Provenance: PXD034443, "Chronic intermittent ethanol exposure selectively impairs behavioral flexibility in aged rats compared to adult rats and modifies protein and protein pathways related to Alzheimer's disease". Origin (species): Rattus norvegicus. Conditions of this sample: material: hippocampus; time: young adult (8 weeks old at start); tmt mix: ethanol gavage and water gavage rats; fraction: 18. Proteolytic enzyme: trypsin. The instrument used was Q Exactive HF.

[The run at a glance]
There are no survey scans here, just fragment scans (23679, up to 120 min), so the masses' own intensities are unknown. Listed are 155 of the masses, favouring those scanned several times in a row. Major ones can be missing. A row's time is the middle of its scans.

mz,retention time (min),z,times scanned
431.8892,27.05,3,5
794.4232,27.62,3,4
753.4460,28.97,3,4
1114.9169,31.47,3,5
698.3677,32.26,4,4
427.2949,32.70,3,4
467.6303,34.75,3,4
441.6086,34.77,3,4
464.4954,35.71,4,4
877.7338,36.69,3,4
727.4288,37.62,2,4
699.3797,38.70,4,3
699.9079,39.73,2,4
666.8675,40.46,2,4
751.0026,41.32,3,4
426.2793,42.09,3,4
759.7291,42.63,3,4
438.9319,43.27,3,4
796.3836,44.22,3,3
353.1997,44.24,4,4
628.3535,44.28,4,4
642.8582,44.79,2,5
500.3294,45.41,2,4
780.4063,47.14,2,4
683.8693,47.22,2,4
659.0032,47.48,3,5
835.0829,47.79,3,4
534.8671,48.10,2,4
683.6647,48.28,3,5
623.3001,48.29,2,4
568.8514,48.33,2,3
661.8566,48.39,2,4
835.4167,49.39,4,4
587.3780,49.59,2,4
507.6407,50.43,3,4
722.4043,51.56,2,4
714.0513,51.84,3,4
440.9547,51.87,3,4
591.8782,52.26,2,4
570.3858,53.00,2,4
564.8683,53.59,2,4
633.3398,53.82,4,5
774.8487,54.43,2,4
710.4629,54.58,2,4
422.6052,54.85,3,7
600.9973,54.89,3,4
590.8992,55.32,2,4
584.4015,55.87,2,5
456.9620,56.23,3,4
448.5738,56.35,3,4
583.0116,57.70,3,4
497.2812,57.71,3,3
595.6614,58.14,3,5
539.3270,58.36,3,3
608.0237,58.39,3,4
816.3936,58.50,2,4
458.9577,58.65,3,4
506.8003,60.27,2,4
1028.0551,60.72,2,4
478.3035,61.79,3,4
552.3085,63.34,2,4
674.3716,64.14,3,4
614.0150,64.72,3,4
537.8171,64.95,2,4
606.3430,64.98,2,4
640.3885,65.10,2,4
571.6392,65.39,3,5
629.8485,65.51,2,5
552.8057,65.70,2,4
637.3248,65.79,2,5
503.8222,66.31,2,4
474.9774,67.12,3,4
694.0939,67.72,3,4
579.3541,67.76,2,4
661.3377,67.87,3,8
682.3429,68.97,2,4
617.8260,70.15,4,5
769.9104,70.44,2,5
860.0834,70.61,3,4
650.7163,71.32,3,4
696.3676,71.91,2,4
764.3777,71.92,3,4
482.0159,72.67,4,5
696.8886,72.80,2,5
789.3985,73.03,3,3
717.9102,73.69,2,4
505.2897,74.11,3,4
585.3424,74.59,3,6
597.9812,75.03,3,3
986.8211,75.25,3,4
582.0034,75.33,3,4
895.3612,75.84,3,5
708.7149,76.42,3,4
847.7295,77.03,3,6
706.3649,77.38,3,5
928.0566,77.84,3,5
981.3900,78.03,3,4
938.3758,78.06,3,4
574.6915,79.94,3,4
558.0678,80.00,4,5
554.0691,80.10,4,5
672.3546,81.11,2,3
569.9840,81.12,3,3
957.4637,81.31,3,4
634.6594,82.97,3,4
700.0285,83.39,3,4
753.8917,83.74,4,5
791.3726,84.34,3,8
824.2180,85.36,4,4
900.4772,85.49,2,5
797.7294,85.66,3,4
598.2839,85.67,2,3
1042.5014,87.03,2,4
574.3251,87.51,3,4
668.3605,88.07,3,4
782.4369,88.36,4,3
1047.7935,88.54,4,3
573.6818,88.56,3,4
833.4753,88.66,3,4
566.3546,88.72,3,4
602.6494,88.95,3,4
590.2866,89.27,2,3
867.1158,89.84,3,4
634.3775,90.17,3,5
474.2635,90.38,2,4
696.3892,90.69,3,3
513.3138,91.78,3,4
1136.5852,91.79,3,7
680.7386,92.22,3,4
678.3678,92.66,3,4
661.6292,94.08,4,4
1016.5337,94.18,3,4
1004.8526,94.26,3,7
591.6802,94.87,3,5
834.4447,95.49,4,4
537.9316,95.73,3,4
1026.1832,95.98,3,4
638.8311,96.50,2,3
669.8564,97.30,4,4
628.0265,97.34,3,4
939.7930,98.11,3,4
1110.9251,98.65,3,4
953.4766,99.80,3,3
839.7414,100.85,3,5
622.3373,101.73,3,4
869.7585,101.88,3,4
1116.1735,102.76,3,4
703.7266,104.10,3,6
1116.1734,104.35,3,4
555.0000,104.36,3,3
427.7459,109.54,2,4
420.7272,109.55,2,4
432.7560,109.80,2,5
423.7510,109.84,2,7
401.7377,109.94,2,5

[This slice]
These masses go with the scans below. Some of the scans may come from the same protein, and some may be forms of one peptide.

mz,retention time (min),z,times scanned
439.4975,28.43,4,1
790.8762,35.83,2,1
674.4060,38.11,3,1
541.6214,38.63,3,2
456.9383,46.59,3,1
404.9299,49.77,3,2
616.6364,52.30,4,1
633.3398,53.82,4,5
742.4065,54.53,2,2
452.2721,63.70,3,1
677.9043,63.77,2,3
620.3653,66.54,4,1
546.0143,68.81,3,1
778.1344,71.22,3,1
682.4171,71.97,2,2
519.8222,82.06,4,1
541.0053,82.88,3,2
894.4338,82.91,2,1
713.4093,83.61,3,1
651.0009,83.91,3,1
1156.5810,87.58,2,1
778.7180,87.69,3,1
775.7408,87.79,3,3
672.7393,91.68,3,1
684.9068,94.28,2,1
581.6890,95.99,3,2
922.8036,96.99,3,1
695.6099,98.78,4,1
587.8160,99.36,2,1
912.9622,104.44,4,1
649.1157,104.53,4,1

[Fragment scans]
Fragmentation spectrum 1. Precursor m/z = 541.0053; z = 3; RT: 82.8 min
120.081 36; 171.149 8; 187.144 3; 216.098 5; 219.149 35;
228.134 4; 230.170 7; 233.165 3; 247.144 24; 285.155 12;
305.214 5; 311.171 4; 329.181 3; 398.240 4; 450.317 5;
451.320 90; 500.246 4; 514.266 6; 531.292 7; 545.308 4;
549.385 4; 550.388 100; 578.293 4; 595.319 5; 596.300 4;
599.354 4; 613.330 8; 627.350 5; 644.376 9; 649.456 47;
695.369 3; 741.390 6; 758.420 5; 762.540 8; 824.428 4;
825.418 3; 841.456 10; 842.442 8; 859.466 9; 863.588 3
Candidate: VFIGNLNTLVVK(tmtpro)
Confidence: 99%
Source protein: Heterogeneous nuclear ribonucleoprotein C (Hnrnpc, G3V9R8)
Fragment ions:
451.32  y1+ +K(tmtpro)
550.39  y2+ +V
649.46  y3+ +V
762.54  y4+ +L
863.59  y5+ +T
247.14  b2+ +VF
531.29  b5+ +IGN
644.38  b6+ +L
758.42  b7+ +N
859.47  b8+ +T
514.27  b5-NH3+
627.35  b6-NH3+
741.39  b7-NH3+
841.46  b8-H2O+
842.44  b8-NH3+
219.15  a2+
216.10  internal NT
228.13  internal NL
285.16  internal IGN
311.17  internal LNT-H2O
329.18  internal LNT
398.24  internal IGNL
120.08  immonium F
305.21  tag ion

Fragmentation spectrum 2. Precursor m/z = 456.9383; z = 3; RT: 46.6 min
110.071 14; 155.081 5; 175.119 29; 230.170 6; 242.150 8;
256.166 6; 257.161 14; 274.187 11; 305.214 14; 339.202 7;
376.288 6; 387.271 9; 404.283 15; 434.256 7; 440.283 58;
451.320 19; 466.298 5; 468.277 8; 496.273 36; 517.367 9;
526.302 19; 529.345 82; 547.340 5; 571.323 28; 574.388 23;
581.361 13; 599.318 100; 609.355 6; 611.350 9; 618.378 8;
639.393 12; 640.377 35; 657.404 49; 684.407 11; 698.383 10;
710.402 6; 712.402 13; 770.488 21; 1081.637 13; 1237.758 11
Candidate: (tmtpro)-MYLQAAIVR
Confidence: 98%
Source protein: Cullin 2 (Cul2, D4A0H4)
Fragment ions:
175.12  y1+ +R
274.19  y2+ +V
387.27  y3+ +I
529.35  y5+ +AA
657.40  y6+ +Q
770.49  y7+ +L
599.32  b2+ +(tmtpro)-MY
712.40  b3+ +L
257.16  y2-NH3+
640.38  y6-NH3+
571.32  a2+
684.41  a3+
242.15  internal LQ
256.17  internal AAI
305.21  tag ion

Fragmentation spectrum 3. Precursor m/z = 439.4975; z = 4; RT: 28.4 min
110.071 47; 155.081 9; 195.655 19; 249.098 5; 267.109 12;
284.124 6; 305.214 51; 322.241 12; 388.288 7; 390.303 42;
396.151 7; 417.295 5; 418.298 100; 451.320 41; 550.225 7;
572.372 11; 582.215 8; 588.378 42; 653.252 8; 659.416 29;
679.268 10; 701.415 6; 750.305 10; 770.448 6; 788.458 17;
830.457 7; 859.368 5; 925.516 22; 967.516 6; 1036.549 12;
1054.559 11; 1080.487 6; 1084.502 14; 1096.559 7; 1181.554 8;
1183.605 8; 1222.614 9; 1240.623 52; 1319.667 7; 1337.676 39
Candidate: (tmtpro)-IPGEEHEAHK(tmtpro)
Confidence: 99%
Source protein: Transcriptional regulator ATRX (Atrx, A0A8I6GFB1)
Fragment ions:
451.32  y1+ +K(tmtpro)
588.38  y2+ +H
659.42  y3+ +A
788.46  y4+ +E
925.52  y5+ +H
1054.56  y6+ +E
1183.61  y7+ +E
1240.62  y8+ +G
1337.68  y9+ +P
418.30  b1+ +(tmtpro)-I
572.37  b3+ +PG
701.42  b4+ +E
830.46  b5+ +E
967.52  b6+ +H
1096.56  b7+ +E
770.45  y4-H2O+
1036.55  y6-H2O+
1222.61  y8-H2O+
1319.67  y9-H2O+
390.30  a1+
155.08  internal PG
249.10  internal EH-H2O
267.11  internal EH
284.12  internal PGE
396.15  internal EEH
550.23  internal PGEEH
679.27  internal PGEEHE
110.07  immonium H
305.21  tag ion

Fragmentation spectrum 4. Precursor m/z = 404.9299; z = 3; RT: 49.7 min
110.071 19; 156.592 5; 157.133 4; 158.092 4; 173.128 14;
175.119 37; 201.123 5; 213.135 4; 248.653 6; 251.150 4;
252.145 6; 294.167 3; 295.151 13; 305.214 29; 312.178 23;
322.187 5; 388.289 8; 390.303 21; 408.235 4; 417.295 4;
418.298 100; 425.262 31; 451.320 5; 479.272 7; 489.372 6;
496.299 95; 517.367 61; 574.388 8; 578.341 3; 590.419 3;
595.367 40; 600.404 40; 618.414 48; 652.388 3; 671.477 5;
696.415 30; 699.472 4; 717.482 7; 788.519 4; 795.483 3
Candidate: (tmtpro)-LVTVALHR
Confidence: 99%
Source protein: eEF1A lysine and N-terminal methyltransferase (Mettl13, A0A8I5ZV13)
Fragment ions:
175.12  y1+ +R
312.18  y2+ +H
156.59  y2++
425.26  y3+ +L
213.14  y3++
496.30  y4+ +A
248.65  y4++
595.37  y5+ +V
696.42  y6+ +T
795.48  y7+ +V
418.30  b1+ +(tmtpro)-L
517.37  b2+ +V
618.41  b3+ +T
717.48  b4+ +V
788.52  b5+ +A
158.09  y1-NH3+
294.17  y2-H2O+
295.15  y2-NH3+
408.24  y3-NH3+
479.27  y4-NH3+
578.34  y5-NH3+
600.40  b3-H2O+
699.47  b4-H2O+
390.30  a1+
489.37  a2+
590.42  a3+
173.13  internal VT-CO
201.12  internal VT
251.15  internal LH
322.19  internal ALH
110.07  immonium H
305.21  tag ion

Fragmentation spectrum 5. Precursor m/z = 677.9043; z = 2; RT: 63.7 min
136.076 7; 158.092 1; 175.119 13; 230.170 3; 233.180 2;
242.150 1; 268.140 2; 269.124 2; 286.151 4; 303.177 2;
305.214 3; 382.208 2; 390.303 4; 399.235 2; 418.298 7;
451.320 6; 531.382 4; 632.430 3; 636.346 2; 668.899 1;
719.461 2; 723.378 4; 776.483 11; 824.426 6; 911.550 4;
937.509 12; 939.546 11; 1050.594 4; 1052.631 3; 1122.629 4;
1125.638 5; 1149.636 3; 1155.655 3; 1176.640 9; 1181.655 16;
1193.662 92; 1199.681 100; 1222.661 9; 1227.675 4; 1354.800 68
Candidate: (tmtpro)-LLTSGYLQR
Confidence: 99%
Source protein: Ubiquitin thioesterase OTUB1 (Otub1, B2RYG6)
Fragment ions:
175.12  y1+ +R
303.18  y2+ +Q
636.35  y5+ +GYL
723.38  y6+ +S
824.43  y7+ +T
937.51  y8+ +L
418.30  b1+ +(tmtpro)-L
531.38  b2+ +L
632.43  b3+ +T
719.46  b4+ +S
776.48  b5+ +G
939.55  b6+ +Y
1052.63  b7+ +L
158.09  y1-NH3+
286.15  y2-NH3+
399.24  y3-NH3+
390.30  a1+
911.55  a6+
668.90  prec-H2O++
1354.80  prec+
136.08  immonium Y
305.21  tag ion

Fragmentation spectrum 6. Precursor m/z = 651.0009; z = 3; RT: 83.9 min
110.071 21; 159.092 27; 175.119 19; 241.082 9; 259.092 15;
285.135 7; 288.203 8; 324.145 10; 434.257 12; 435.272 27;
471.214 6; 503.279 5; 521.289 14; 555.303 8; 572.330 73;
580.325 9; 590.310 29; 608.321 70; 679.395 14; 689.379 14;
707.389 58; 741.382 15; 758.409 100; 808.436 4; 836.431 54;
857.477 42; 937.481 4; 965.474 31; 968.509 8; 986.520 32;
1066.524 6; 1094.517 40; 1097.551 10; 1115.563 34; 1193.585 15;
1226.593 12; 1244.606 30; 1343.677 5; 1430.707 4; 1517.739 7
Candidate: (tmtpro)-ESSVEEEVWHFLR
Confidence: 99%
Source protein: inorganic diphosphatase (Ppa2, A6HVU8)
Fragment ions:
175.12  y1+ +R
288.20  y2+ +L
435.27  y3+ +F
572.33  y4+ +H
758.41  y5+ +W
857.48  y6+ +V
986.52  y7+ +E
1115.56  y8+ +E
1244.61  y9+ +E
1343.68  y10+ +V
1430.71  y11+ +S
1517.74  y12+ +S
434.26  b1+ +(tmtpro)-E
521.29  b2+ +S
608.32  b3+ +S
707.39  b4+ +V
836.43  b5+ +E
965.47  b6+ +E
1094.52  b7+ +E
1193.59  b8+ +V
555.30  y4-NH3+
741.38  y5-NH3+
968.51  y7-H2O+
1097.55  y8-H2O+
1226.59  y9-H2O+
503.28  b2-H2O+
590.31  b3-H2O+
689.38  b4-H2O+
580.33  a3+
679.40  a4+
808.44  a5+
937.48  a6+
1066.52  a7+
241.08  internal EE-H2O
259.09  internal EE
285.14  internal HF
324.15  internal WH
471.21  internal WHF
110.07  immonium H
159.09  immonium W

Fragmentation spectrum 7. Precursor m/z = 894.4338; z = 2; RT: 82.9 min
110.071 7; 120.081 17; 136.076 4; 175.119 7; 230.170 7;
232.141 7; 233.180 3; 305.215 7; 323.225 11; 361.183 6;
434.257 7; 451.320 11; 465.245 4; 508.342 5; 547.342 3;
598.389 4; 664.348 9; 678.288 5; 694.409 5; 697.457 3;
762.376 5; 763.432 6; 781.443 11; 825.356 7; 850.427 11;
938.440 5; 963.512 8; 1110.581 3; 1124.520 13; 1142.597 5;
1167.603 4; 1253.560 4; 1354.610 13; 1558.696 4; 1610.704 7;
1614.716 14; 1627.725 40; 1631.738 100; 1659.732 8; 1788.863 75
Candidate: (tmtpro)-ETEWLFGMEEGR
Confidence: 99%
Source protein: eEF1A lysine and N-terminal methyltransferase (Mettl13, A0A8I5ZV13)
Fragment ions:
175.12  y1+ +R
232.14  y2+ +G
361.18  y3+ +E
678.29  y6+ +GME
825.36  y7+ +F
938.44  y8+ +L
1124.52  y9+ +W
1253.56  y10+ +E
1354.61  y11+ +T
434.26  b1+ +(tmtpro)-E
664.35  b3+ +TE
850.43  b4+ +W
963.51  b5+ +L
1110.58  b6+ +F
1167.60  b7+ +G
120.08  immonium F
305.22  tag ion

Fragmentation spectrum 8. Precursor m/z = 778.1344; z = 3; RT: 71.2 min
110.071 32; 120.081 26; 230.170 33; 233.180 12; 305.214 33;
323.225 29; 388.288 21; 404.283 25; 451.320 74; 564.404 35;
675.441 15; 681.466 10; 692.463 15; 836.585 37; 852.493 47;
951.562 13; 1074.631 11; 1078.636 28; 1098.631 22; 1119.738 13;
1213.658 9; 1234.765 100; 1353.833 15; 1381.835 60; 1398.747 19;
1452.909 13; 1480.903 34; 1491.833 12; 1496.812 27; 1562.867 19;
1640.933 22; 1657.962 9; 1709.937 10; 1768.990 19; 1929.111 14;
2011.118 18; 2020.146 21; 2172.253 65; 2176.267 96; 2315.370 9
Candidate: (tmtpro)-VK(tmtpro)PSVDFVC(cam)QLK(tmtpro)
Confidence: 99%
Source protein: Glutathione S-transferase LANCL1 (Lancl1, Q9QX69)
Fragment ions:
451.32  y1+ +K(tmtpro)
564.40  y2+ +L
692.46  y3+ +Q
852.49  y4+ +C(cam)
951.56  y5+ +V
1098.63  y6+ +F
1213.66  y7+ +D
1496.81  y10+ +PSV
1929.11  y11+ +K(tmtpro)
404.28  b1+ +(tmtpro)-V
836.59  b2+ +K(tmtpro)
1119.74  b5+ +PSV
1234.77  b6+ +D
1381.84  b7+ +F
1480.90  b8+ +V
1640.93  b9+ +C(cam)
1768.99  b10+ +Q
675.44  y3-NH3+
1353.83  a7+
1452.91  a8+
120.08  immonium F
305.21  tag ion

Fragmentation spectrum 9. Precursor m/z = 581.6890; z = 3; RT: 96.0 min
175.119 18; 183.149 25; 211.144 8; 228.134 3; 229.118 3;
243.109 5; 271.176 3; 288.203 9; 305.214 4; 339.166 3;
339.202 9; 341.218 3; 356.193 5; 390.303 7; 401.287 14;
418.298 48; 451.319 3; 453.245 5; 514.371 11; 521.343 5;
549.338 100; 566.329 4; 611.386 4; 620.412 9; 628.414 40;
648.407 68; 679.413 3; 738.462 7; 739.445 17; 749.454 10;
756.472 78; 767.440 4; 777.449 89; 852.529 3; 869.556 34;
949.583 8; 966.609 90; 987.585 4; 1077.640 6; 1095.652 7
Candidate: (tmtpro)-LMVEPLQNILIR
Confidence: 99%
Source protein: Cullin 2 (Cul2, D4A0H4)
Fragment ions:
175.12  y1+ +R
288.20  y2+ +I
401.29  y3+ +L
514.37  y4+ +I
628.41  y5+ +N
756.47  y6+ +Q
869.56  y7+ +L
966.61  y8+ +P
1095.65  y9+ +E
418.30  b1+ +(tmtpro)-L
549.34  b2+ +M
648.41  b3+ +V
777.45  b4+ +E
987.59  b6+ +PL
271.18  y2-NH3+
611.39  y5-NH3+
739.45  y6-NH3+
852.53  y7-NH3+
949.58  y8-NH3+
1077.64  y9-H2O+
390.30  a1+
521.34  a2+
620.41  a3+
749.45  a4+
183.15  internal PL-CO
211.14  internal PL
228.13  internal NI
229.12  internal VE
243.11  internal QN
339.20  internal PLQ
341.22  internal NIL
356.19  internal LQN
453.25  internal PLQN
566.33  internal PLQNI
679.41  internal PLQNIL
305.21  tag ion

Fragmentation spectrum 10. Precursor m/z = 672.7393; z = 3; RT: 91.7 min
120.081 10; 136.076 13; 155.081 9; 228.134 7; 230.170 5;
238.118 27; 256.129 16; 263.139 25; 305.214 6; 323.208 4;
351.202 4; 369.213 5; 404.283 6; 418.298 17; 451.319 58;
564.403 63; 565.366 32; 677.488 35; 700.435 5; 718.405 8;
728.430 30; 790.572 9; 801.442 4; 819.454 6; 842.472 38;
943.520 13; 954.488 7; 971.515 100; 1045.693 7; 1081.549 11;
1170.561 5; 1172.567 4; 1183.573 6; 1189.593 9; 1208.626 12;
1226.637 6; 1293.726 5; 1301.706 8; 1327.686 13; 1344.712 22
Candidate: (tmtpro)-LFYNEPGTLLIK(tmtpro)
Confidence: 99%
Source protein: NADH-cytochrome b5 reductase 2 (Cyb5r2, Q6AY12)
Fragment ions:
451.32  y1+ +K(tmtpro)
564.40  y2+ +I
677.49  y3+ +L
790.57  y4+ +L
1045.69  y7+ +PGT
418.30  b1+ +(tmtpro)-L
565.37  b2+ +F
728.43  b3+ +Y
842.47  b4+ +N
971.52  b5+ +E
1226.64  b8+ +PGT
954.49  b5-NH3+
1208.63  b8-H2O+
700.44  a3+
943.52  a5+
155.08  internal PG
238.12  internal PGT-H2O
256.13  internal PGT
369.21  internal PGTL
120.08  immonium F
136.08  immonium Y
305.21  tag ion

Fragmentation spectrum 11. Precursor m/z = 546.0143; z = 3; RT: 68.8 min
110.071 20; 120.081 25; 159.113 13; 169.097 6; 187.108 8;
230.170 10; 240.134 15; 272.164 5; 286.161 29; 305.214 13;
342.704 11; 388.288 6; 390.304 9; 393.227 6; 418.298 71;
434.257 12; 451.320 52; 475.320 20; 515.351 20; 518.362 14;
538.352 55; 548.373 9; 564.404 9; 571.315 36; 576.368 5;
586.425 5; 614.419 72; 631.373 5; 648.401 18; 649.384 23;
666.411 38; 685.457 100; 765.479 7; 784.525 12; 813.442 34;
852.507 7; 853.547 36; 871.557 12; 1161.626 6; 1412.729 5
Candidate: (tmtpro)-LPVAVSVQSK(tmtpro)
Confidence: 99%
Source protein: NAC alpha domain containing (Nacad, A0ABK0L8A8)
Fragment ions:
451.32  y1+ +K(tmtpro)
538.35  y2+ +S
666.41  y3+ +Q
765.48  y4+ +V
852.51  y5+ +S
418.30  b1+ +(tmtpro)-L
515.35  b2+ +P
614.42  b3+ +V
685.46  b4+ +A
784.53  b5+ +V
871.56  b6+ +S
648.40  y3-H2O+
649.38  y3-NH3+
853.55  b6-H2O+
390.30  a1+
586.43  a3+
159.11  internal VS-CO
169.10  internal VS-H2O
187.11  internal VS
305.21  tag ion

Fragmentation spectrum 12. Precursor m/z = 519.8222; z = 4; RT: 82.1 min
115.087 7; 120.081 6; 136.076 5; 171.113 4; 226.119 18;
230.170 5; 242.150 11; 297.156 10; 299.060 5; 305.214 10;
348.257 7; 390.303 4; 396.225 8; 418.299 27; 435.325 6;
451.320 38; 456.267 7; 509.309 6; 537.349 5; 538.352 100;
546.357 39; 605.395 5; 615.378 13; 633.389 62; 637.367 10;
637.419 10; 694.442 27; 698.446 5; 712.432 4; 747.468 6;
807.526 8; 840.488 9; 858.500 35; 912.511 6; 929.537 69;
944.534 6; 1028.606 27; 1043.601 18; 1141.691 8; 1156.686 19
Candidate: (tmtpro)-LQSPQAVLQLGVSK(tmtpro)
Confidence: 99%
Source protein: COMM domain containing 10 (Commd10, Q68FS9)
Fragment ions:
451.32  y1+ +K(tmtpro)
538.35  y2+ +S
637.42  y3+ +V
694.44  y4+ +G
807.53  y5+ +L
418.30  b1+ +(tmtpro)-L
546.36  b2+ +Q
633.39  b3+ +S
858.50  b5+ +PQ
929.54  b6+ +A
1028.61  b7+ +V
1141.69  b8+ +L
615.38  b3-H2O+
712.43  b4-H2O+
840.49  b5-H2O+
912.51  b6-NH3+
390.30  a1+
605.40  a3+
171.11  internal AV
226.12  internal PQ
242.15  internal LQ
297.16  internal PQA
396.23  internal PQAV
509.31  internal PQAVL
637.37  internal PQAVLQ
305.21  tag ion

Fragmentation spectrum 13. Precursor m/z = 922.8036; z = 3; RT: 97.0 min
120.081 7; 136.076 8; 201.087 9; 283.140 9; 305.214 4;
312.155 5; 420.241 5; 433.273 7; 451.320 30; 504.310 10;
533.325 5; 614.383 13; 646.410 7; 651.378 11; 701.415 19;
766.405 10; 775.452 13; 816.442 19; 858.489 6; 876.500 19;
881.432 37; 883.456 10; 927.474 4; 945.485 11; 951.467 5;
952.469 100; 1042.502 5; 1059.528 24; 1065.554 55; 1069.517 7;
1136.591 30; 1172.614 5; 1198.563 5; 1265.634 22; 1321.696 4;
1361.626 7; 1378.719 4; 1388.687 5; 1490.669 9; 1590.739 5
Candidate: (tmtpro)-QAFDDAIAELDTLNEDSYK(tmtpro)
Confidence: 99%
Source protein: 14-3-3 protein eta (Ywhah, P68511)
Fragment ions:
451.32  y1+ +K(tmtpro)
614.38  y2+ +Y
701.42  y3+ +S
816.44  y4+ +D
945.49  y5+ +E
1059.53  y6+ +N
1172.61  y7+ +L
1388.69  y9+ +DT
433.27  b1+ +(tmtpro)-Q
504.31  b2+ +A
651.38  b3+ +F
766.41  b4+ +D
881.43  b5+ +D
952.47  b6+ +A
1065.55  b7+ +I
1136.59  b8+ +A
1265.63  b9+ +E
1378.72  b10+ +L
927.47  y5-H2O+
1042.50  y6-NH3+
201.09  internal AE
120.08  immonium F
136.08  immonium Y
305.21  tag ion

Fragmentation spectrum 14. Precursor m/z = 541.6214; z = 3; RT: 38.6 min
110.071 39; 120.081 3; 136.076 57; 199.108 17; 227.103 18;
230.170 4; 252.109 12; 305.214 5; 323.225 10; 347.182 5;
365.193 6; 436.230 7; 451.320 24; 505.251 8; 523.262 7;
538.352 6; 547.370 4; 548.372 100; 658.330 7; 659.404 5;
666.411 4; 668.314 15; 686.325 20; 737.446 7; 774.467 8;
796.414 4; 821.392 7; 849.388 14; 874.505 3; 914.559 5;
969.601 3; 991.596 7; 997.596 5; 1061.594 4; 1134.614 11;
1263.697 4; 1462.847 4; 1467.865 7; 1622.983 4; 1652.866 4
Candidate: HNLASYYPEPK(tmtpro)
Confidence: 99%
Source protein: Malic enzyme (Me3, A0A0G2K4C6)
Fragment ions:
451.32  y1+ +K(tmtpro)
548.37  y2+ +P
774.47  y4+ +PE
252.11  b2+ +HN
365.19  b3+ +L
436.23  b4+ +A
523.26  b5+ +S
686.33  b6+ +Y
849.39  b7+ +Y
659.40  y3-H2O+
347.18  b3-H2O+
505.25  b5-H2O+
668.31  b6-H2O+
658.33  a6+
821.39  a7+
199.11  internal PE-CO
227.10  internal PE
110.07  immonium H
136.08  immonium Y
305.21  tag ion

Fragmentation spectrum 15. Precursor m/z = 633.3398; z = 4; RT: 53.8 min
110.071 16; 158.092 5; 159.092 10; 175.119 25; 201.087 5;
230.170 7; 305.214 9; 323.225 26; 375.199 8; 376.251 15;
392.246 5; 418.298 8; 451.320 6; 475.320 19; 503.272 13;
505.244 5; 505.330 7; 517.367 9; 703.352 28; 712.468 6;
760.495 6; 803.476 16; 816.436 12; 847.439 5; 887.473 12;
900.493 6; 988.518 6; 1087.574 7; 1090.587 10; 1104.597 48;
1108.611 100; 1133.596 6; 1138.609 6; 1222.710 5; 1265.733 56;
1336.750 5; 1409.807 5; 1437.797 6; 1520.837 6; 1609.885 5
Candidate: no reliable match

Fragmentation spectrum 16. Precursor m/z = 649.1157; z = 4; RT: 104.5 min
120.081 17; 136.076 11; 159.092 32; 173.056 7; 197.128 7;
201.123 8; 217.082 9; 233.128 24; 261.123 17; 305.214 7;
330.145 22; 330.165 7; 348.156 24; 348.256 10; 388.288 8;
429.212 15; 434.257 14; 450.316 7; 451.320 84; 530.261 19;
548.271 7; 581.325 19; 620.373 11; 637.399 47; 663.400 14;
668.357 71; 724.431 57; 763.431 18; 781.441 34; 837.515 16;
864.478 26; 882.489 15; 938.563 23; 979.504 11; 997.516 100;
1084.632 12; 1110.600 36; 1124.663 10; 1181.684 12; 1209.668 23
Candidate: (tmtpro)-EFSITDLVPYSVTLSWK(tmtpro)
Confidence: 99%
Source protein: Heat shock 70 kDa protein 4L (Hspa4l, F7F2F3)
Fragment ions:
451.32  y1+ +K(tmtpro)
637.40  y2+ +W
724.43  y3+ +S
837.52  y4+ +L
938.56  y5+ +T
1124.66  y7+ +SV
434.26  b1+ +(tmtpro)-E
581.33  b2+ +F
668.36  b3+ +S
781.44  b4+ +I
882.49  b5+ +T
997.52  b6+ +D
1110.60  b7+ +L
1209.67  b8+ +V
620.37  y2-NH3+
763.43  b4-H2O+
864.48  b5-H2O+
979.50  b6-H2O+
197.13  internal VP
201.12  internal SI
217.08  internal TD
233.13  internal PY-CO
261.12  internal PY
330.15  internal PYS-H2O
330.17  internal ITD
348.16  internal PYS
548.27  internal PYSVT
120.08  immonium F
136.08  immonium Y
159.09  immonium W
305.21  tag ion

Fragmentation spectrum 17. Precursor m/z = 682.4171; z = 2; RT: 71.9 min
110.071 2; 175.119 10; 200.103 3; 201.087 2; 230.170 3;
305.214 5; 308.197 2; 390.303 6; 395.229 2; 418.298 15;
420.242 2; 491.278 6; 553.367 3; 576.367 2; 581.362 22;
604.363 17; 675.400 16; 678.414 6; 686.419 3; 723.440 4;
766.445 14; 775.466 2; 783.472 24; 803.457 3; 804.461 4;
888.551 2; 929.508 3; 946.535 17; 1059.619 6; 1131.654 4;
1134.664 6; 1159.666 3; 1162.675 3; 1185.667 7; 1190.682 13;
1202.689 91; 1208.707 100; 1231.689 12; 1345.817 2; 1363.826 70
Candidate: (tmtpro)-LYPPLSTIR
Confidence: 99%
Source protein: Malic enzyme (Me3, A0A0G2K4C6)
Fragment ions:
175.12  y1+ +R
686.42  y6+
783.47  y7+ +P
946.54  y8+ +Y
418.30  b1+ +(tmtpro)-L
581.36  b2+ +Y
678.41  b3+ +P
775.47  b4+ +P
888.55  b5+ +L
766.45  y7-NH3+
929.51  y8-NH3+
390.30  a1+
553.37  a2+
1363.83  prec+
308.20  internal PPL
395.23  internal PPLS
305.21  tag ion

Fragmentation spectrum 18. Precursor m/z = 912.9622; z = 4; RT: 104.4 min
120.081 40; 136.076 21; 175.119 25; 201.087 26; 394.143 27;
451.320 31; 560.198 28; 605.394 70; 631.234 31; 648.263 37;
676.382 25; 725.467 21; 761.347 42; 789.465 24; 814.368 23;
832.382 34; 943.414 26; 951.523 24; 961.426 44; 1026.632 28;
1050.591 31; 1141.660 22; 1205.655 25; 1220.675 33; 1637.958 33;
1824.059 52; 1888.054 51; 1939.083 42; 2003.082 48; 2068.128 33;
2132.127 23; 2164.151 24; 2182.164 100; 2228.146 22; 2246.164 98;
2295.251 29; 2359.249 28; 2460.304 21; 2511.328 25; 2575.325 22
Candidate: QAFDDAIAELDTLNEDSYK(tmtpro)DSTLIM(ox)QLLR
Confidence: 99%
Source protein: 14-3-3 protein eta (Ywhah, P68511)
Fragment ions:
175.12  y1+ +R
676.38  y5+
789.47  y6+ +I
1205.66  y10+
1637.96  y11+ +K(tmtpro)
1888.05  y13+ +SY
2003.08  y14+ +D
2132.13  y15+ +E
2246.16  y16+ +N
2359.25  y17+ +L
2460.30  y18+ +T
2575.33  y19+ +D
648.26  b6+
761.35  b7+ +I
832.38  b8+ +A
961.43  b9+ +E
725.47  y6-CH4SO+
1026.63  y9-CH4SO+
1141.66  y10-CH4SO+
1824.06  y13-CH4SO+
1939.08  y14-CH4SO+
2068.13  y15-CH4SO+
2182.16  y16-CH4SO+
2228.15  y16-H2O+
2295.25  y17-CH4SO+
2511.33  y19-CH4SO+
560.20  b5-NH3+
631.23  b6-NH3+
814.37  b8-H2O+
943.41  b9-H2O+
201.09  internal AE
120.08  immonium F
136.08  immonium Y

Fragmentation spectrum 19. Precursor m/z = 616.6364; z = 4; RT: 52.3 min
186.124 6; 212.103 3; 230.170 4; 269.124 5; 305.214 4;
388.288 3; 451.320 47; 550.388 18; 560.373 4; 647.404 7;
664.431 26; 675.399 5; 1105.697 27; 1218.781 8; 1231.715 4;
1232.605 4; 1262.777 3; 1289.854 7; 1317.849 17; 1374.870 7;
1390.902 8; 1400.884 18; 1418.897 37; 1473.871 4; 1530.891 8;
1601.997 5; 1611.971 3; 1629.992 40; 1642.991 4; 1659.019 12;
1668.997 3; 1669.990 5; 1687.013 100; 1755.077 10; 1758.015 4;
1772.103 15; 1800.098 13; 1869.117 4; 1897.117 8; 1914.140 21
Candidate: (tmtpro)-RK(tmtpro)PDIVTPNGLNVK(tmtpro)
Confidence: 99%
Source protein: Glycogen [starch] synthase, muscle (Gys1, A2RRU1)
Fragment ions:
451.32  y1+ +K(tmtpro)
550.39  y2+ +V
664.43  y3+ +N
1473.87  y11+
1105.70  b4+
1218.78  b5+ +I
1317.85  b6+ +V
1418.90  b7+ +T
1629.99  b9+ +PN
1687.01  b10+ +G
1800.10  b11+ +L
1914.14  b12+ +N
647.40  y3-NH3+
1400.88  b7-H2O+
1611.97  b9-H2O+
1669.00  b10-H2O+
1669.99  b10-NH3+
1897.12  b12-NH3+
1289.85  a6+
1390.90  a7+
1602.00  a9+
1659.02  a10+
1772.10  a11+
212.10  internal PN
269.12  internal PNG
305.21  tag ion

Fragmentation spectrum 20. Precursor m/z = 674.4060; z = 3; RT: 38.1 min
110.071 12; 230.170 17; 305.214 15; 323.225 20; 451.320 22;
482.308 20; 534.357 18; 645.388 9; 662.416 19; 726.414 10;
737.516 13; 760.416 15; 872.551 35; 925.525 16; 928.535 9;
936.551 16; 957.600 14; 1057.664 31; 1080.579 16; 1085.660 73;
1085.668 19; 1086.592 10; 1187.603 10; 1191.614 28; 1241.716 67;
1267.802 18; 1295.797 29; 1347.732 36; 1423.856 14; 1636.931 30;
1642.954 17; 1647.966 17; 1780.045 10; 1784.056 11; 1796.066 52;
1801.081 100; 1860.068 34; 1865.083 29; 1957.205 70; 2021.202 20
Candidate: (tmtpro)-K(tmtpro)YGQPIQM(ox)K(tmtpro)
Confidence: 99%
Source protein: Heat shock 70 kDa protein 4L (Hspa4l, F7F2F3)
Fragment ions:
451.32  y1+ +K(tmtpro)
726.41  y3+ +QM(ox)
936.55  y5+ +PI
737.52  b1+ +(tmtpro)-K(tmtpro)
957.60  b3+ +YG
1085.66  b4+ +Q
1295.80  b6+ +PI
1423.86  b7+ +Q
534.36  y2-CH4SO+
662.42  y3-CH4SO+
872.55  y5-CH4SO+
1057.66  a4+
1267.80  a6+
2021.20  prec+
305.21  tag ion

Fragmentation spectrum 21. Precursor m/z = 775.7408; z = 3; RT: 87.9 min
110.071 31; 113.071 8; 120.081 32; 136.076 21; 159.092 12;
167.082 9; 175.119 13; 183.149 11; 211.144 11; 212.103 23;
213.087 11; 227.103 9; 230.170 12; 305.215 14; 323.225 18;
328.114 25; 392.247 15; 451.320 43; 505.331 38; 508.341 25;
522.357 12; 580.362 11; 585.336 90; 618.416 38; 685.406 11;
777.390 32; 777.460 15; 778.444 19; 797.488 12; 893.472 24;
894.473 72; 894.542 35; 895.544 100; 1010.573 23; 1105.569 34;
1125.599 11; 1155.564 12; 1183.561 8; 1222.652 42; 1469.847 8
Candidate: unknown

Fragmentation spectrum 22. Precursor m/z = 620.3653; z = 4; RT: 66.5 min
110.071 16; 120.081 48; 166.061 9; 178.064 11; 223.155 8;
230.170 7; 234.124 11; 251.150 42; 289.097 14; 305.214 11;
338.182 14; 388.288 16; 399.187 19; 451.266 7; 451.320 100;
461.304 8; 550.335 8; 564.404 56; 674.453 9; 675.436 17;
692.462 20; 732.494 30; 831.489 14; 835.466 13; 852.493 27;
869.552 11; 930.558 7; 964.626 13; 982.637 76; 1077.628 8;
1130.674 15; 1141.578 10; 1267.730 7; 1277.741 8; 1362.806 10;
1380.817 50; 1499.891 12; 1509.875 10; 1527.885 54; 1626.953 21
Against scan 8, this peptide measures about 146.05 Da heavier. Shared peaks include scan 8's y1+, y2+, y3+ and y4+. Shifted by that mass: that scan's b1+ to 550.34 (b5+ here), b2+ to 982.64 (b6+ here), b6+ to 1380.82 (b10+ here), b7+ to 1527.89 (b11+ here), b8+ to 1626.95 (b12+ here).
Candidate: LHSLVK(tmtpro)PSVDFVC(cam)QLK(tmtpro)
Confidence: 99%
Source protein: Glutathione S-transferase LANCL1 (Lancl1, Q9QX69)
Fragment ions:
451.32  y1+ +K(tmtpro)
564.40  y2+ +L
692.46  y3+ +Q
852.49  y4+ +C(cam)
251.15  b2+ +LH
338.18  b3+ +S
451.27  b4+ +L
550.34  b5+ +V
982.64  b6+ +K(tmtpro)
1380.82  b10+
1527.89  b11+ +F
1626.95  b12+ +V
674.45  y3-H2O+
675.44  y3-NH3+
835.47  y4-NH3+
964.63  b6-H2O+
1362.81  b10-H2O+
1509.88  b11-H2O+
223.16  a2+
1499.89  a11+
289.10  internal C(cam)Q
399.19  internal PSVD
732.49  internal SLVK(tmtpro)
110.07  immonium H
120.08  immonium F
305.21  tag ion

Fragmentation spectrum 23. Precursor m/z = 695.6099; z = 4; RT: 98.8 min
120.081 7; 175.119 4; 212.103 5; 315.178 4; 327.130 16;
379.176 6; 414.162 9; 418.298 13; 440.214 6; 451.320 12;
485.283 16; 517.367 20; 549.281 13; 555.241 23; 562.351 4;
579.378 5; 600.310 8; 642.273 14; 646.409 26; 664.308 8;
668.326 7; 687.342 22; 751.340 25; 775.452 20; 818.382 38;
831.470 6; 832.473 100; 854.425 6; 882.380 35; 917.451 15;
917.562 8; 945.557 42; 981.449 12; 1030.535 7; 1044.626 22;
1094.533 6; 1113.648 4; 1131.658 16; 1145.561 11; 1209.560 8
Candidate: (tmtpro)-LVEEGIVSPNDLDLVMSDGLGM(ox)R
Confidence: 99%
Source protein: Lambda-crystallin homolog (Cryl1, Q811X6)
Fragment ions:
175.12  y1+ +R
379.18  y3+ +GM(ox)
549.28  y5+ +GL
664.31  y6+ +D
751.34  y7+ +S
882.38  y8+ +M
981.45  y9+ +V
1094.53  y10+ +L
1209.56  y11+ +D
418.30  b1+ +(tmtpro)-L
517.37  b2+ +V
646.41  b3+ +E
775.45  b4+ +E
832.47  b5+ +G
945.56  b6+ +I
1044.63  b7+ +V
1131.66  b8+ +S
315.18  y3-CH4SO+
485.28  y5-CH4SO+
600.31  y6-CH4SO+
687.34  y7-CH4SO+
818.38  y8-CH4SO+
917.45  y9-CH4SO+
1030.54  y10-CH4SO+
1145.56  y11-CH4SO+
1113.65  b8-H2O+
917.56  a6+
212.10  internal PN
327.13  internal PND
414.16  internal SPND
440.21  internal PNDL
555.24  internal PNDLD
668.33  internal PNDLDL

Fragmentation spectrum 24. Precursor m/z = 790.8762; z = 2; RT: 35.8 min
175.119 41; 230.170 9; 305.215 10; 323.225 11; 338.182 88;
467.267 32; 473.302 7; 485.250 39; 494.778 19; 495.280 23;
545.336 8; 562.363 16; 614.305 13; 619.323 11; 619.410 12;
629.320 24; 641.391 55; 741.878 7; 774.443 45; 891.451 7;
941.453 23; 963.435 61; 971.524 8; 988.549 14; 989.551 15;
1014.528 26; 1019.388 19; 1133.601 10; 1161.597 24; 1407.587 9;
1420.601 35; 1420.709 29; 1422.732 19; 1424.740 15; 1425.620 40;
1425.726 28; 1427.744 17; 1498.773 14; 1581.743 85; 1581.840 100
Candidate: (tmtpro)-TRPDGNC(triox)FYR
Confidence: 85%
Source protein: Ubiquitin thioesterase OTUB1 (Otub1, B2RYG6)
Fragment ions:
175.12  y1+ +R
338.18  y2+ +Y
485.25  y3+ +F
1019.39  y8+
562.36  b2+ +(tmtpro)-TR
774.44  b4+ +PD
545.34  b2-NH3+
305.22  tag ion

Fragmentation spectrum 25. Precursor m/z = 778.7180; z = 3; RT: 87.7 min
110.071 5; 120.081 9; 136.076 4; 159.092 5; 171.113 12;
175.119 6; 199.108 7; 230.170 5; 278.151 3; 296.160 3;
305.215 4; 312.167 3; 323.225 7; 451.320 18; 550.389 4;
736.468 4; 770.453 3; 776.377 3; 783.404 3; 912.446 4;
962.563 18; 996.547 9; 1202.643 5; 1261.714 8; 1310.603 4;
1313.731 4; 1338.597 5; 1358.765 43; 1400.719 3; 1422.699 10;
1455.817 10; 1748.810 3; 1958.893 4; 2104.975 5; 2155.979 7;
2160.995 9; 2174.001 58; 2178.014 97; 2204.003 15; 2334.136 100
Candidate: (tmtpro)-AFMEEFGAEPELAVSAPGR with a sodium ion in place of a proton (+21.982 Da) (unlocalised)
Confidence: 40%
Source protein: Galactokinase (Galk1, A0A8I6ARU6), if the peptide is right
Fragment ions:
175.12  y1+ +R
770.45  y8+
996.55  y10+ +PE
1422.70  y14+
776.38  y15++ +E
1958.89  y18+ +FME
783.40  b4+
912.45  b5+ +E
1338.60  b9+
1748.81  b13+
312.17  y3-NH3+
1310.60  a9+
2334.14  prec+
120.08  immonium F
305.22  tag ion

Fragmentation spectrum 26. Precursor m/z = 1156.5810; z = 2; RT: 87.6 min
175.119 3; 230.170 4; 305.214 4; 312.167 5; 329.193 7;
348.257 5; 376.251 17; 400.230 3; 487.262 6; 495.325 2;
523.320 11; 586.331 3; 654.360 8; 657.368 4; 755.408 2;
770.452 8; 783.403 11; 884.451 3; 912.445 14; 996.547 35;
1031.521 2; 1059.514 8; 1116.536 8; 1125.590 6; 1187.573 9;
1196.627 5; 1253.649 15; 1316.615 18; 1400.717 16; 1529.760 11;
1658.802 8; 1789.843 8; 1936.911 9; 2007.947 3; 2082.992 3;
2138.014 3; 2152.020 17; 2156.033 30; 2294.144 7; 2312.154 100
Candidate: (tmtpro)-AFMEEFGAEPELAVSAPGR
Confidence: 99%
Source protein: Galactokinase (Galk1, A0A8I6ARU6)
Fragment ions:
175.12  y1+ +R
329.19  y3+ +PG
400.23  y4+ +A
487.26  y5+ +S
586.33  y6+ +V
657.37  y7+ +A
770.45  y8+ +L
996.55  y10+ +PE
1125.59  y11+ +E
1196.63  y12+ +A
1253.65  y13+ +G
1400.72  y14+ +F
1529.76  y15+ +E
1658.80  y16+ +E
1789.84  y17+ +M
1936.91  y18+ +F
376.25  b1+ +(tmtpro)-A
523.32  b2+ +F
654.36  b3+ +M
783.40  b4+ +E
912.45  b5+ +E
1059.51  b6+ +F
1116.54  b7+ +G
1187.57  b8+ +A
1316.62  b9+ +E
312.17  y3-NH3+
348.26  a1+
495.33  a2+
755.41  a4+
884.45  a5+
1031.52  a6+
2312.15  prec+
305.21  tag ion

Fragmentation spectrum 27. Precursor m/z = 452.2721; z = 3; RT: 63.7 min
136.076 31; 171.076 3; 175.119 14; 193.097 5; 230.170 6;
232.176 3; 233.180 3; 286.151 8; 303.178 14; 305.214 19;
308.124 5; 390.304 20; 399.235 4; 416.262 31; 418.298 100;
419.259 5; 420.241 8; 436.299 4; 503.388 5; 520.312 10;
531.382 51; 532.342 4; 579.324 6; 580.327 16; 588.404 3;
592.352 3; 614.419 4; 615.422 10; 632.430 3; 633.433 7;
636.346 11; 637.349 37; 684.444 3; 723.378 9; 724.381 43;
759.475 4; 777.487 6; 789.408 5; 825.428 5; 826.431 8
Same neutral mass as scan 5, in a different charge state and at about the same time. Shared peaks include scan 5's b1+, b2+, b3+, y1+, y2+, y5+ and y6+.
Candidate: (tmtpro)-LLTSGYLQR
Confidence: 99%
Source protein: Ubiquitin thioesterase OTUB1 (Otub1, B2RYG6)
Fragment ions:
175.12  y1+ +R
303.18  y2+ +Q
416.26  y3+ +L
579.32  y4+ +Y
636.35  y5+ +G
723.38  y6+ +S
418.30  b1+ +(tmtpro)-L
531.38  b2+ +L
632.43  b3+ +T
286.15  y2-NH3+
399.24  y3-NH3+
614.42  b3-H2O+
390.30  a1+
503.39  a2+
308.12  internal SGY
136.08  immonium Y
305.21  tag ion

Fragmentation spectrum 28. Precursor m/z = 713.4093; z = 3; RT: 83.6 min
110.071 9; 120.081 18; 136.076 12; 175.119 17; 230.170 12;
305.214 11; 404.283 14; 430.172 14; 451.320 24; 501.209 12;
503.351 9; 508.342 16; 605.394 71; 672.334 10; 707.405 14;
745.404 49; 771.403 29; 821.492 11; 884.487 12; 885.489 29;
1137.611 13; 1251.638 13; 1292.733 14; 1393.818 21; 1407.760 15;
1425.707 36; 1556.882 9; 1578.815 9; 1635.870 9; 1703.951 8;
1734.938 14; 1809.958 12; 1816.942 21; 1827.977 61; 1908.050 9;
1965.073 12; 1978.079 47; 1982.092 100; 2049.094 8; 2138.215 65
Candidate: (tmtpro)-VVLDDK(tmtpro)DYFLFR
Confidence: 99%
Source protein: 10 kDa heat shock protein, mitochondrial (Hspe1, P26772)
Fragment ions:
175.12  y1+ +R
745.40  y5+
1292.73  y7+ +K(tmtpro)D
1407.76  y8+ +D
1635.87  y10+ +LD
1734.94  y11+ +V
404.28  b1+ +(tmtpro)-V
503.35  b2+ +V
1393.82  b7+
1556.88  b8+ +Y
1703.95  b9+ +F
707.41  prec-H2O+++
2138.22  prec+
120.08  immonium F
136.08  immonium Y
305.21  tag ion

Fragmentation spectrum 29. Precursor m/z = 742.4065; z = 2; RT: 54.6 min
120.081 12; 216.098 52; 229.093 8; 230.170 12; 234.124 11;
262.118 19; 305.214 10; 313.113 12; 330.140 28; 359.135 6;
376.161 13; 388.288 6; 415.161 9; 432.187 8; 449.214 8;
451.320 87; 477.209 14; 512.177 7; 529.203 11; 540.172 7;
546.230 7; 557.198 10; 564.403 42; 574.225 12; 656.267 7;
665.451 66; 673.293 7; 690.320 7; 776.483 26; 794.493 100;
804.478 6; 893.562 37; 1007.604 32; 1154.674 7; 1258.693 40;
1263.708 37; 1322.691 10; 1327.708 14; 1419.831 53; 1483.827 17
Candidate: TNNFNVETLK(tmtpro)
Confidence: 99%
Source protein: Glycogen [starch] synthase, muscle (Gys1, A2RRU1) (or a close relative)
Fragment ions:
451.32  y1+ +K(tmtpro)
564.40  y2+ +L
665.45  y3+ +T
794.49  y4+ +E
893.56  y5+ +V
1007.60  y6+ +N
1154.67  y7+ +F
216.10  b2+ +TN
330.14  b3+ +N
477.21  b4+ +F
690.32  b6+ +NV
776.48  y4-H2O+
313.11  b3-NH3+
574.23  b5-NH3+
673.29  b6-NH3+
449.21  a4+
229.09  internal NN
234.12  internal NF-CO
262.12  internal NF
376.16  internal NNF
120.08  immonium F
305.21  tag ion

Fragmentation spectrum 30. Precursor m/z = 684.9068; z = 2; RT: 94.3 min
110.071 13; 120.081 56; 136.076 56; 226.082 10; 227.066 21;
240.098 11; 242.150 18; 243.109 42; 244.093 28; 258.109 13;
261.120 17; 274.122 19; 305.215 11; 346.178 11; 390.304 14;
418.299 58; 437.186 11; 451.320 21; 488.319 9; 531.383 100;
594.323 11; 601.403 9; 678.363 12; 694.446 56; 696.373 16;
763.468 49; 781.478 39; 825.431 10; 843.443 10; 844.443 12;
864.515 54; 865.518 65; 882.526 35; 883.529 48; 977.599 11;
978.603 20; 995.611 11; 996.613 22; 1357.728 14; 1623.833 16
Candidate: (tmtpro)-IIYSTLLQN
Confidence: 99%
Source protein: Mitochondrial outer membrane protein SLC25A46 (Slc25a46, Q5EB62)
Fragment ions:
261.12  y2+ +QN
418.30  b1+ +(tmtpro)-I
531.38  b2+ +I
694.45  b3+ +Y
781.48  b4+ +S
882.53  b5+ +T
995.61  b6+ +L
243.11  y2-H2O+
244.09  y2-NH3+
763.47  b4-H2O+
864.52  b5-H2O+
977.60  b6-H2O+
390.30  a1+
242.15  internal LQ
136.08  immonium Y
305.22  tag ion

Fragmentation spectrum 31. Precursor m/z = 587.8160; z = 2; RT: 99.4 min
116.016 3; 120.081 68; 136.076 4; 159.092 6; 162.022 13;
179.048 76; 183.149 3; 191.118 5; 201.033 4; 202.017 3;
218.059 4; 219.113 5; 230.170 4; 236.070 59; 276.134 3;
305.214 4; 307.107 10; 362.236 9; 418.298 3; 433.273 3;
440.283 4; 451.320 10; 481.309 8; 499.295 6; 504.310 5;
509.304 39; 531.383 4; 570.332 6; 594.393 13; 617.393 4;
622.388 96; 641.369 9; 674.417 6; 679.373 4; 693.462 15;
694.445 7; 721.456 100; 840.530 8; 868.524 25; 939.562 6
Candidate: (tmtpro)-GFLVFAGC(cam)
Confidence: 99%
Source protein: D-beta-hydroxybutyrate dehydrogenase, mitochondrial (Bdh1, P29147)
Fragment ions:
179.05  y1+ +C(cam)
236.07  y2+ +G
307.11  y3+ +A
362.24  b1+ +(tmtpro)-G
509.30  b2+ +F
622.39  b3+ +L
721.46  b4+ +V
868.52  b5+ +F
939.56  b6+ +A
218.06  y2-H2O+
481.31  a2+
594.39  a3+
693.46  a4+
840.53  a5+
191.12  internal FA-CO
219.11  internal FA
276.13  internal FAG
120.08  immonium F
305.21  tag ion

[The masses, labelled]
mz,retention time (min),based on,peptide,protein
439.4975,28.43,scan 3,(tmtpro)-IPGEEHEAHK(tmtpro),Atrx
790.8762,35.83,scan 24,(tmtpro)-TRPDGNC(triox)FYR,Otub1
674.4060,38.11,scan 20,(tmtpro)-K(tmtpro)YGQPIQM(ox)K(tmtpro),Hspa4l
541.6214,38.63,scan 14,HNLASYYPEPK(tmtpro),Me3
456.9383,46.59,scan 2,(tmtpro)-MYLQAAIVR,Cul2
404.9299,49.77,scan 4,(tmtpro)-LVTVALHR,Mettl13
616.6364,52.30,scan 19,(tmtpro)-RK(tmtpro)PDIVTPNGLNVK(tmtpro),Gys1
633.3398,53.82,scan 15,unknown,-
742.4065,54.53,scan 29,TNNFNVETLK(tmtpro),Gys1 (or a close relative)
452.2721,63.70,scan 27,(tmtpro)-LLTSGYLQR,Otub1
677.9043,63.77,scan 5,(tmtpro)-LLTSGYLQR,Otub1
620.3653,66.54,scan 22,LHSLVK(tmtpro)PSVDFVC(cam)QLK(tmtpro),Lancl1
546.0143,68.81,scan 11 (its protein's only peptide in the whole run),(tmtpro)-LPVAVSVQSK(tmtpro),Nacad (rests on one peptide)
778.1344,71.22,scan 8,(tmtpro)-VK(tmtpro)PSVDFVC(cam)QLK(tmtpro),Lancl1
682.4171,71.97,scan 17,(tmtpro)-LYPPLSTIR,Me3
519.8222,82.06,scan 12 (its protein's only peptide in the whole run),(tmtpro)-LQSPQAVLQLGVSK(tmtpro),Commd10 (rests on one peptide)
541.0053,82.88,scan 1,VFIGNLNTLVVK(tmtpro),Hnrnpc
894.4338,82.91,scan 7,(tmtpro)-ETEWLFGMEEGR,Mettl13
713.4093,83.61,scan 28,(tmtpro)-VVLDDK(tmtpro)DYFLFR,Hspe1
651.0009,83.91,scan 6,(tmtpro)-ESSVEEEVWHFLR,Ppa2
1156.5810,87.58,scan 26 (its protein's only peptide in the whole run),(tmtpro)-AFMEEFGAEPELAVSAPGR,Galk1 (rests on one peptide)
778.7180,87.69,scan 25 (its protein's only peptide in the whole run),"(tmtpro)-AFMEEFGAEPELAVSAPGR plus a sodium ion in place of a proton (+21.982 Da), site not determined (only a guess)","Galk1, if the peptide is right (rests on one peptide)"
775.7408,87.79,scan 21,unknown,-
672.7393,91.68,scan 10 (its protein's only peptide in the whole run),(tmtpro)-LFYNEPGTLLIK(tmtpro),Cyb5r2 (rests on one peptide)
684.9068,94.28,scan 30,(tmtpro)-IIYSTLLQN,Slc25a46
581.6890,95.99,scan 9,(tmtpro)-LMVEPLQNILIR,Cul2
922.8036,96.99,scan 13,(tmtpro)-QAFDDAIAELDTLNEDSYK(tmtpro),Ywhah
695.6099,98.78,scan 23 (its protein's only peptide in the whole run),(tmtpro)-LVEEGIVSPNDLDLVMSDGLGM(ox)R,Cryl1 (rests on one peptide)
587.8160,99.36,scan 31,(tmtpro)-GFLVFAGC(cam),Bdh1
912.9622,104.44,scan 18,QAFDDAIAELDTLNEDSYK(tmtpro)DSTLIM(ox)QLLR,Ywhah
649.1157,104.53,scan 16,(tmtpro)-EFSITDLVPYSVTLSWK(tmtpro),Hspa4l

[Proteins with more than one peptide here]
- Scans 2 and 9: 2 peptides of Cullin 2 (Cul2, D4A0H4). These scans cover residues 150-161 and 678-686 of its 745 residues.
- Scans 4 and 7: 2 peptides of eEF1A lysine and N-terminal methyltransferase (Mettl13, A0A8I5ZV13). These scans cover residues 311-322 and 334-341 of its 705 residues.
- Scans 5, 24 and 27: 2 peptides of Ubiquitin thioesterase OTUB1 (Otub1, B2RYG6). These scans cover residues 85-94 and 177-185 of its 271 residues.
- Scans 8 and 22: 2 peptides of Glutathione S-transferase LANCL1 (Lancl1, Q9QX69). These scans cover residues 240-255 of its 399 residues.
- Scans 13 and 18: 2 peptides of 14-3-3 protein eta (Ywhah, P68511). These scans cover residues 199-227 of its 246 residues.
- Scans 14 and 17: 2 peptides of Malic enzyme (Me3, A0A0G2K4C6). These scans cover residues 588-596 and 613-623 of its 658 residues.
- Scans 16 and 20: 2 peptides of Heat shock 70 kDa protein 4L (Hspa4l, F7F2F3). These scans cover residues 570-586 and 862-870 of its 1017 residues.
- Scans 19 and 29: 2 peptides of Glycogen [starch] synthase, muscle (Gys1, A2RRU1). These scans cover residues 272-285 and 372-381 of its 738 residues. 1 of the peptides could also come from a close relative.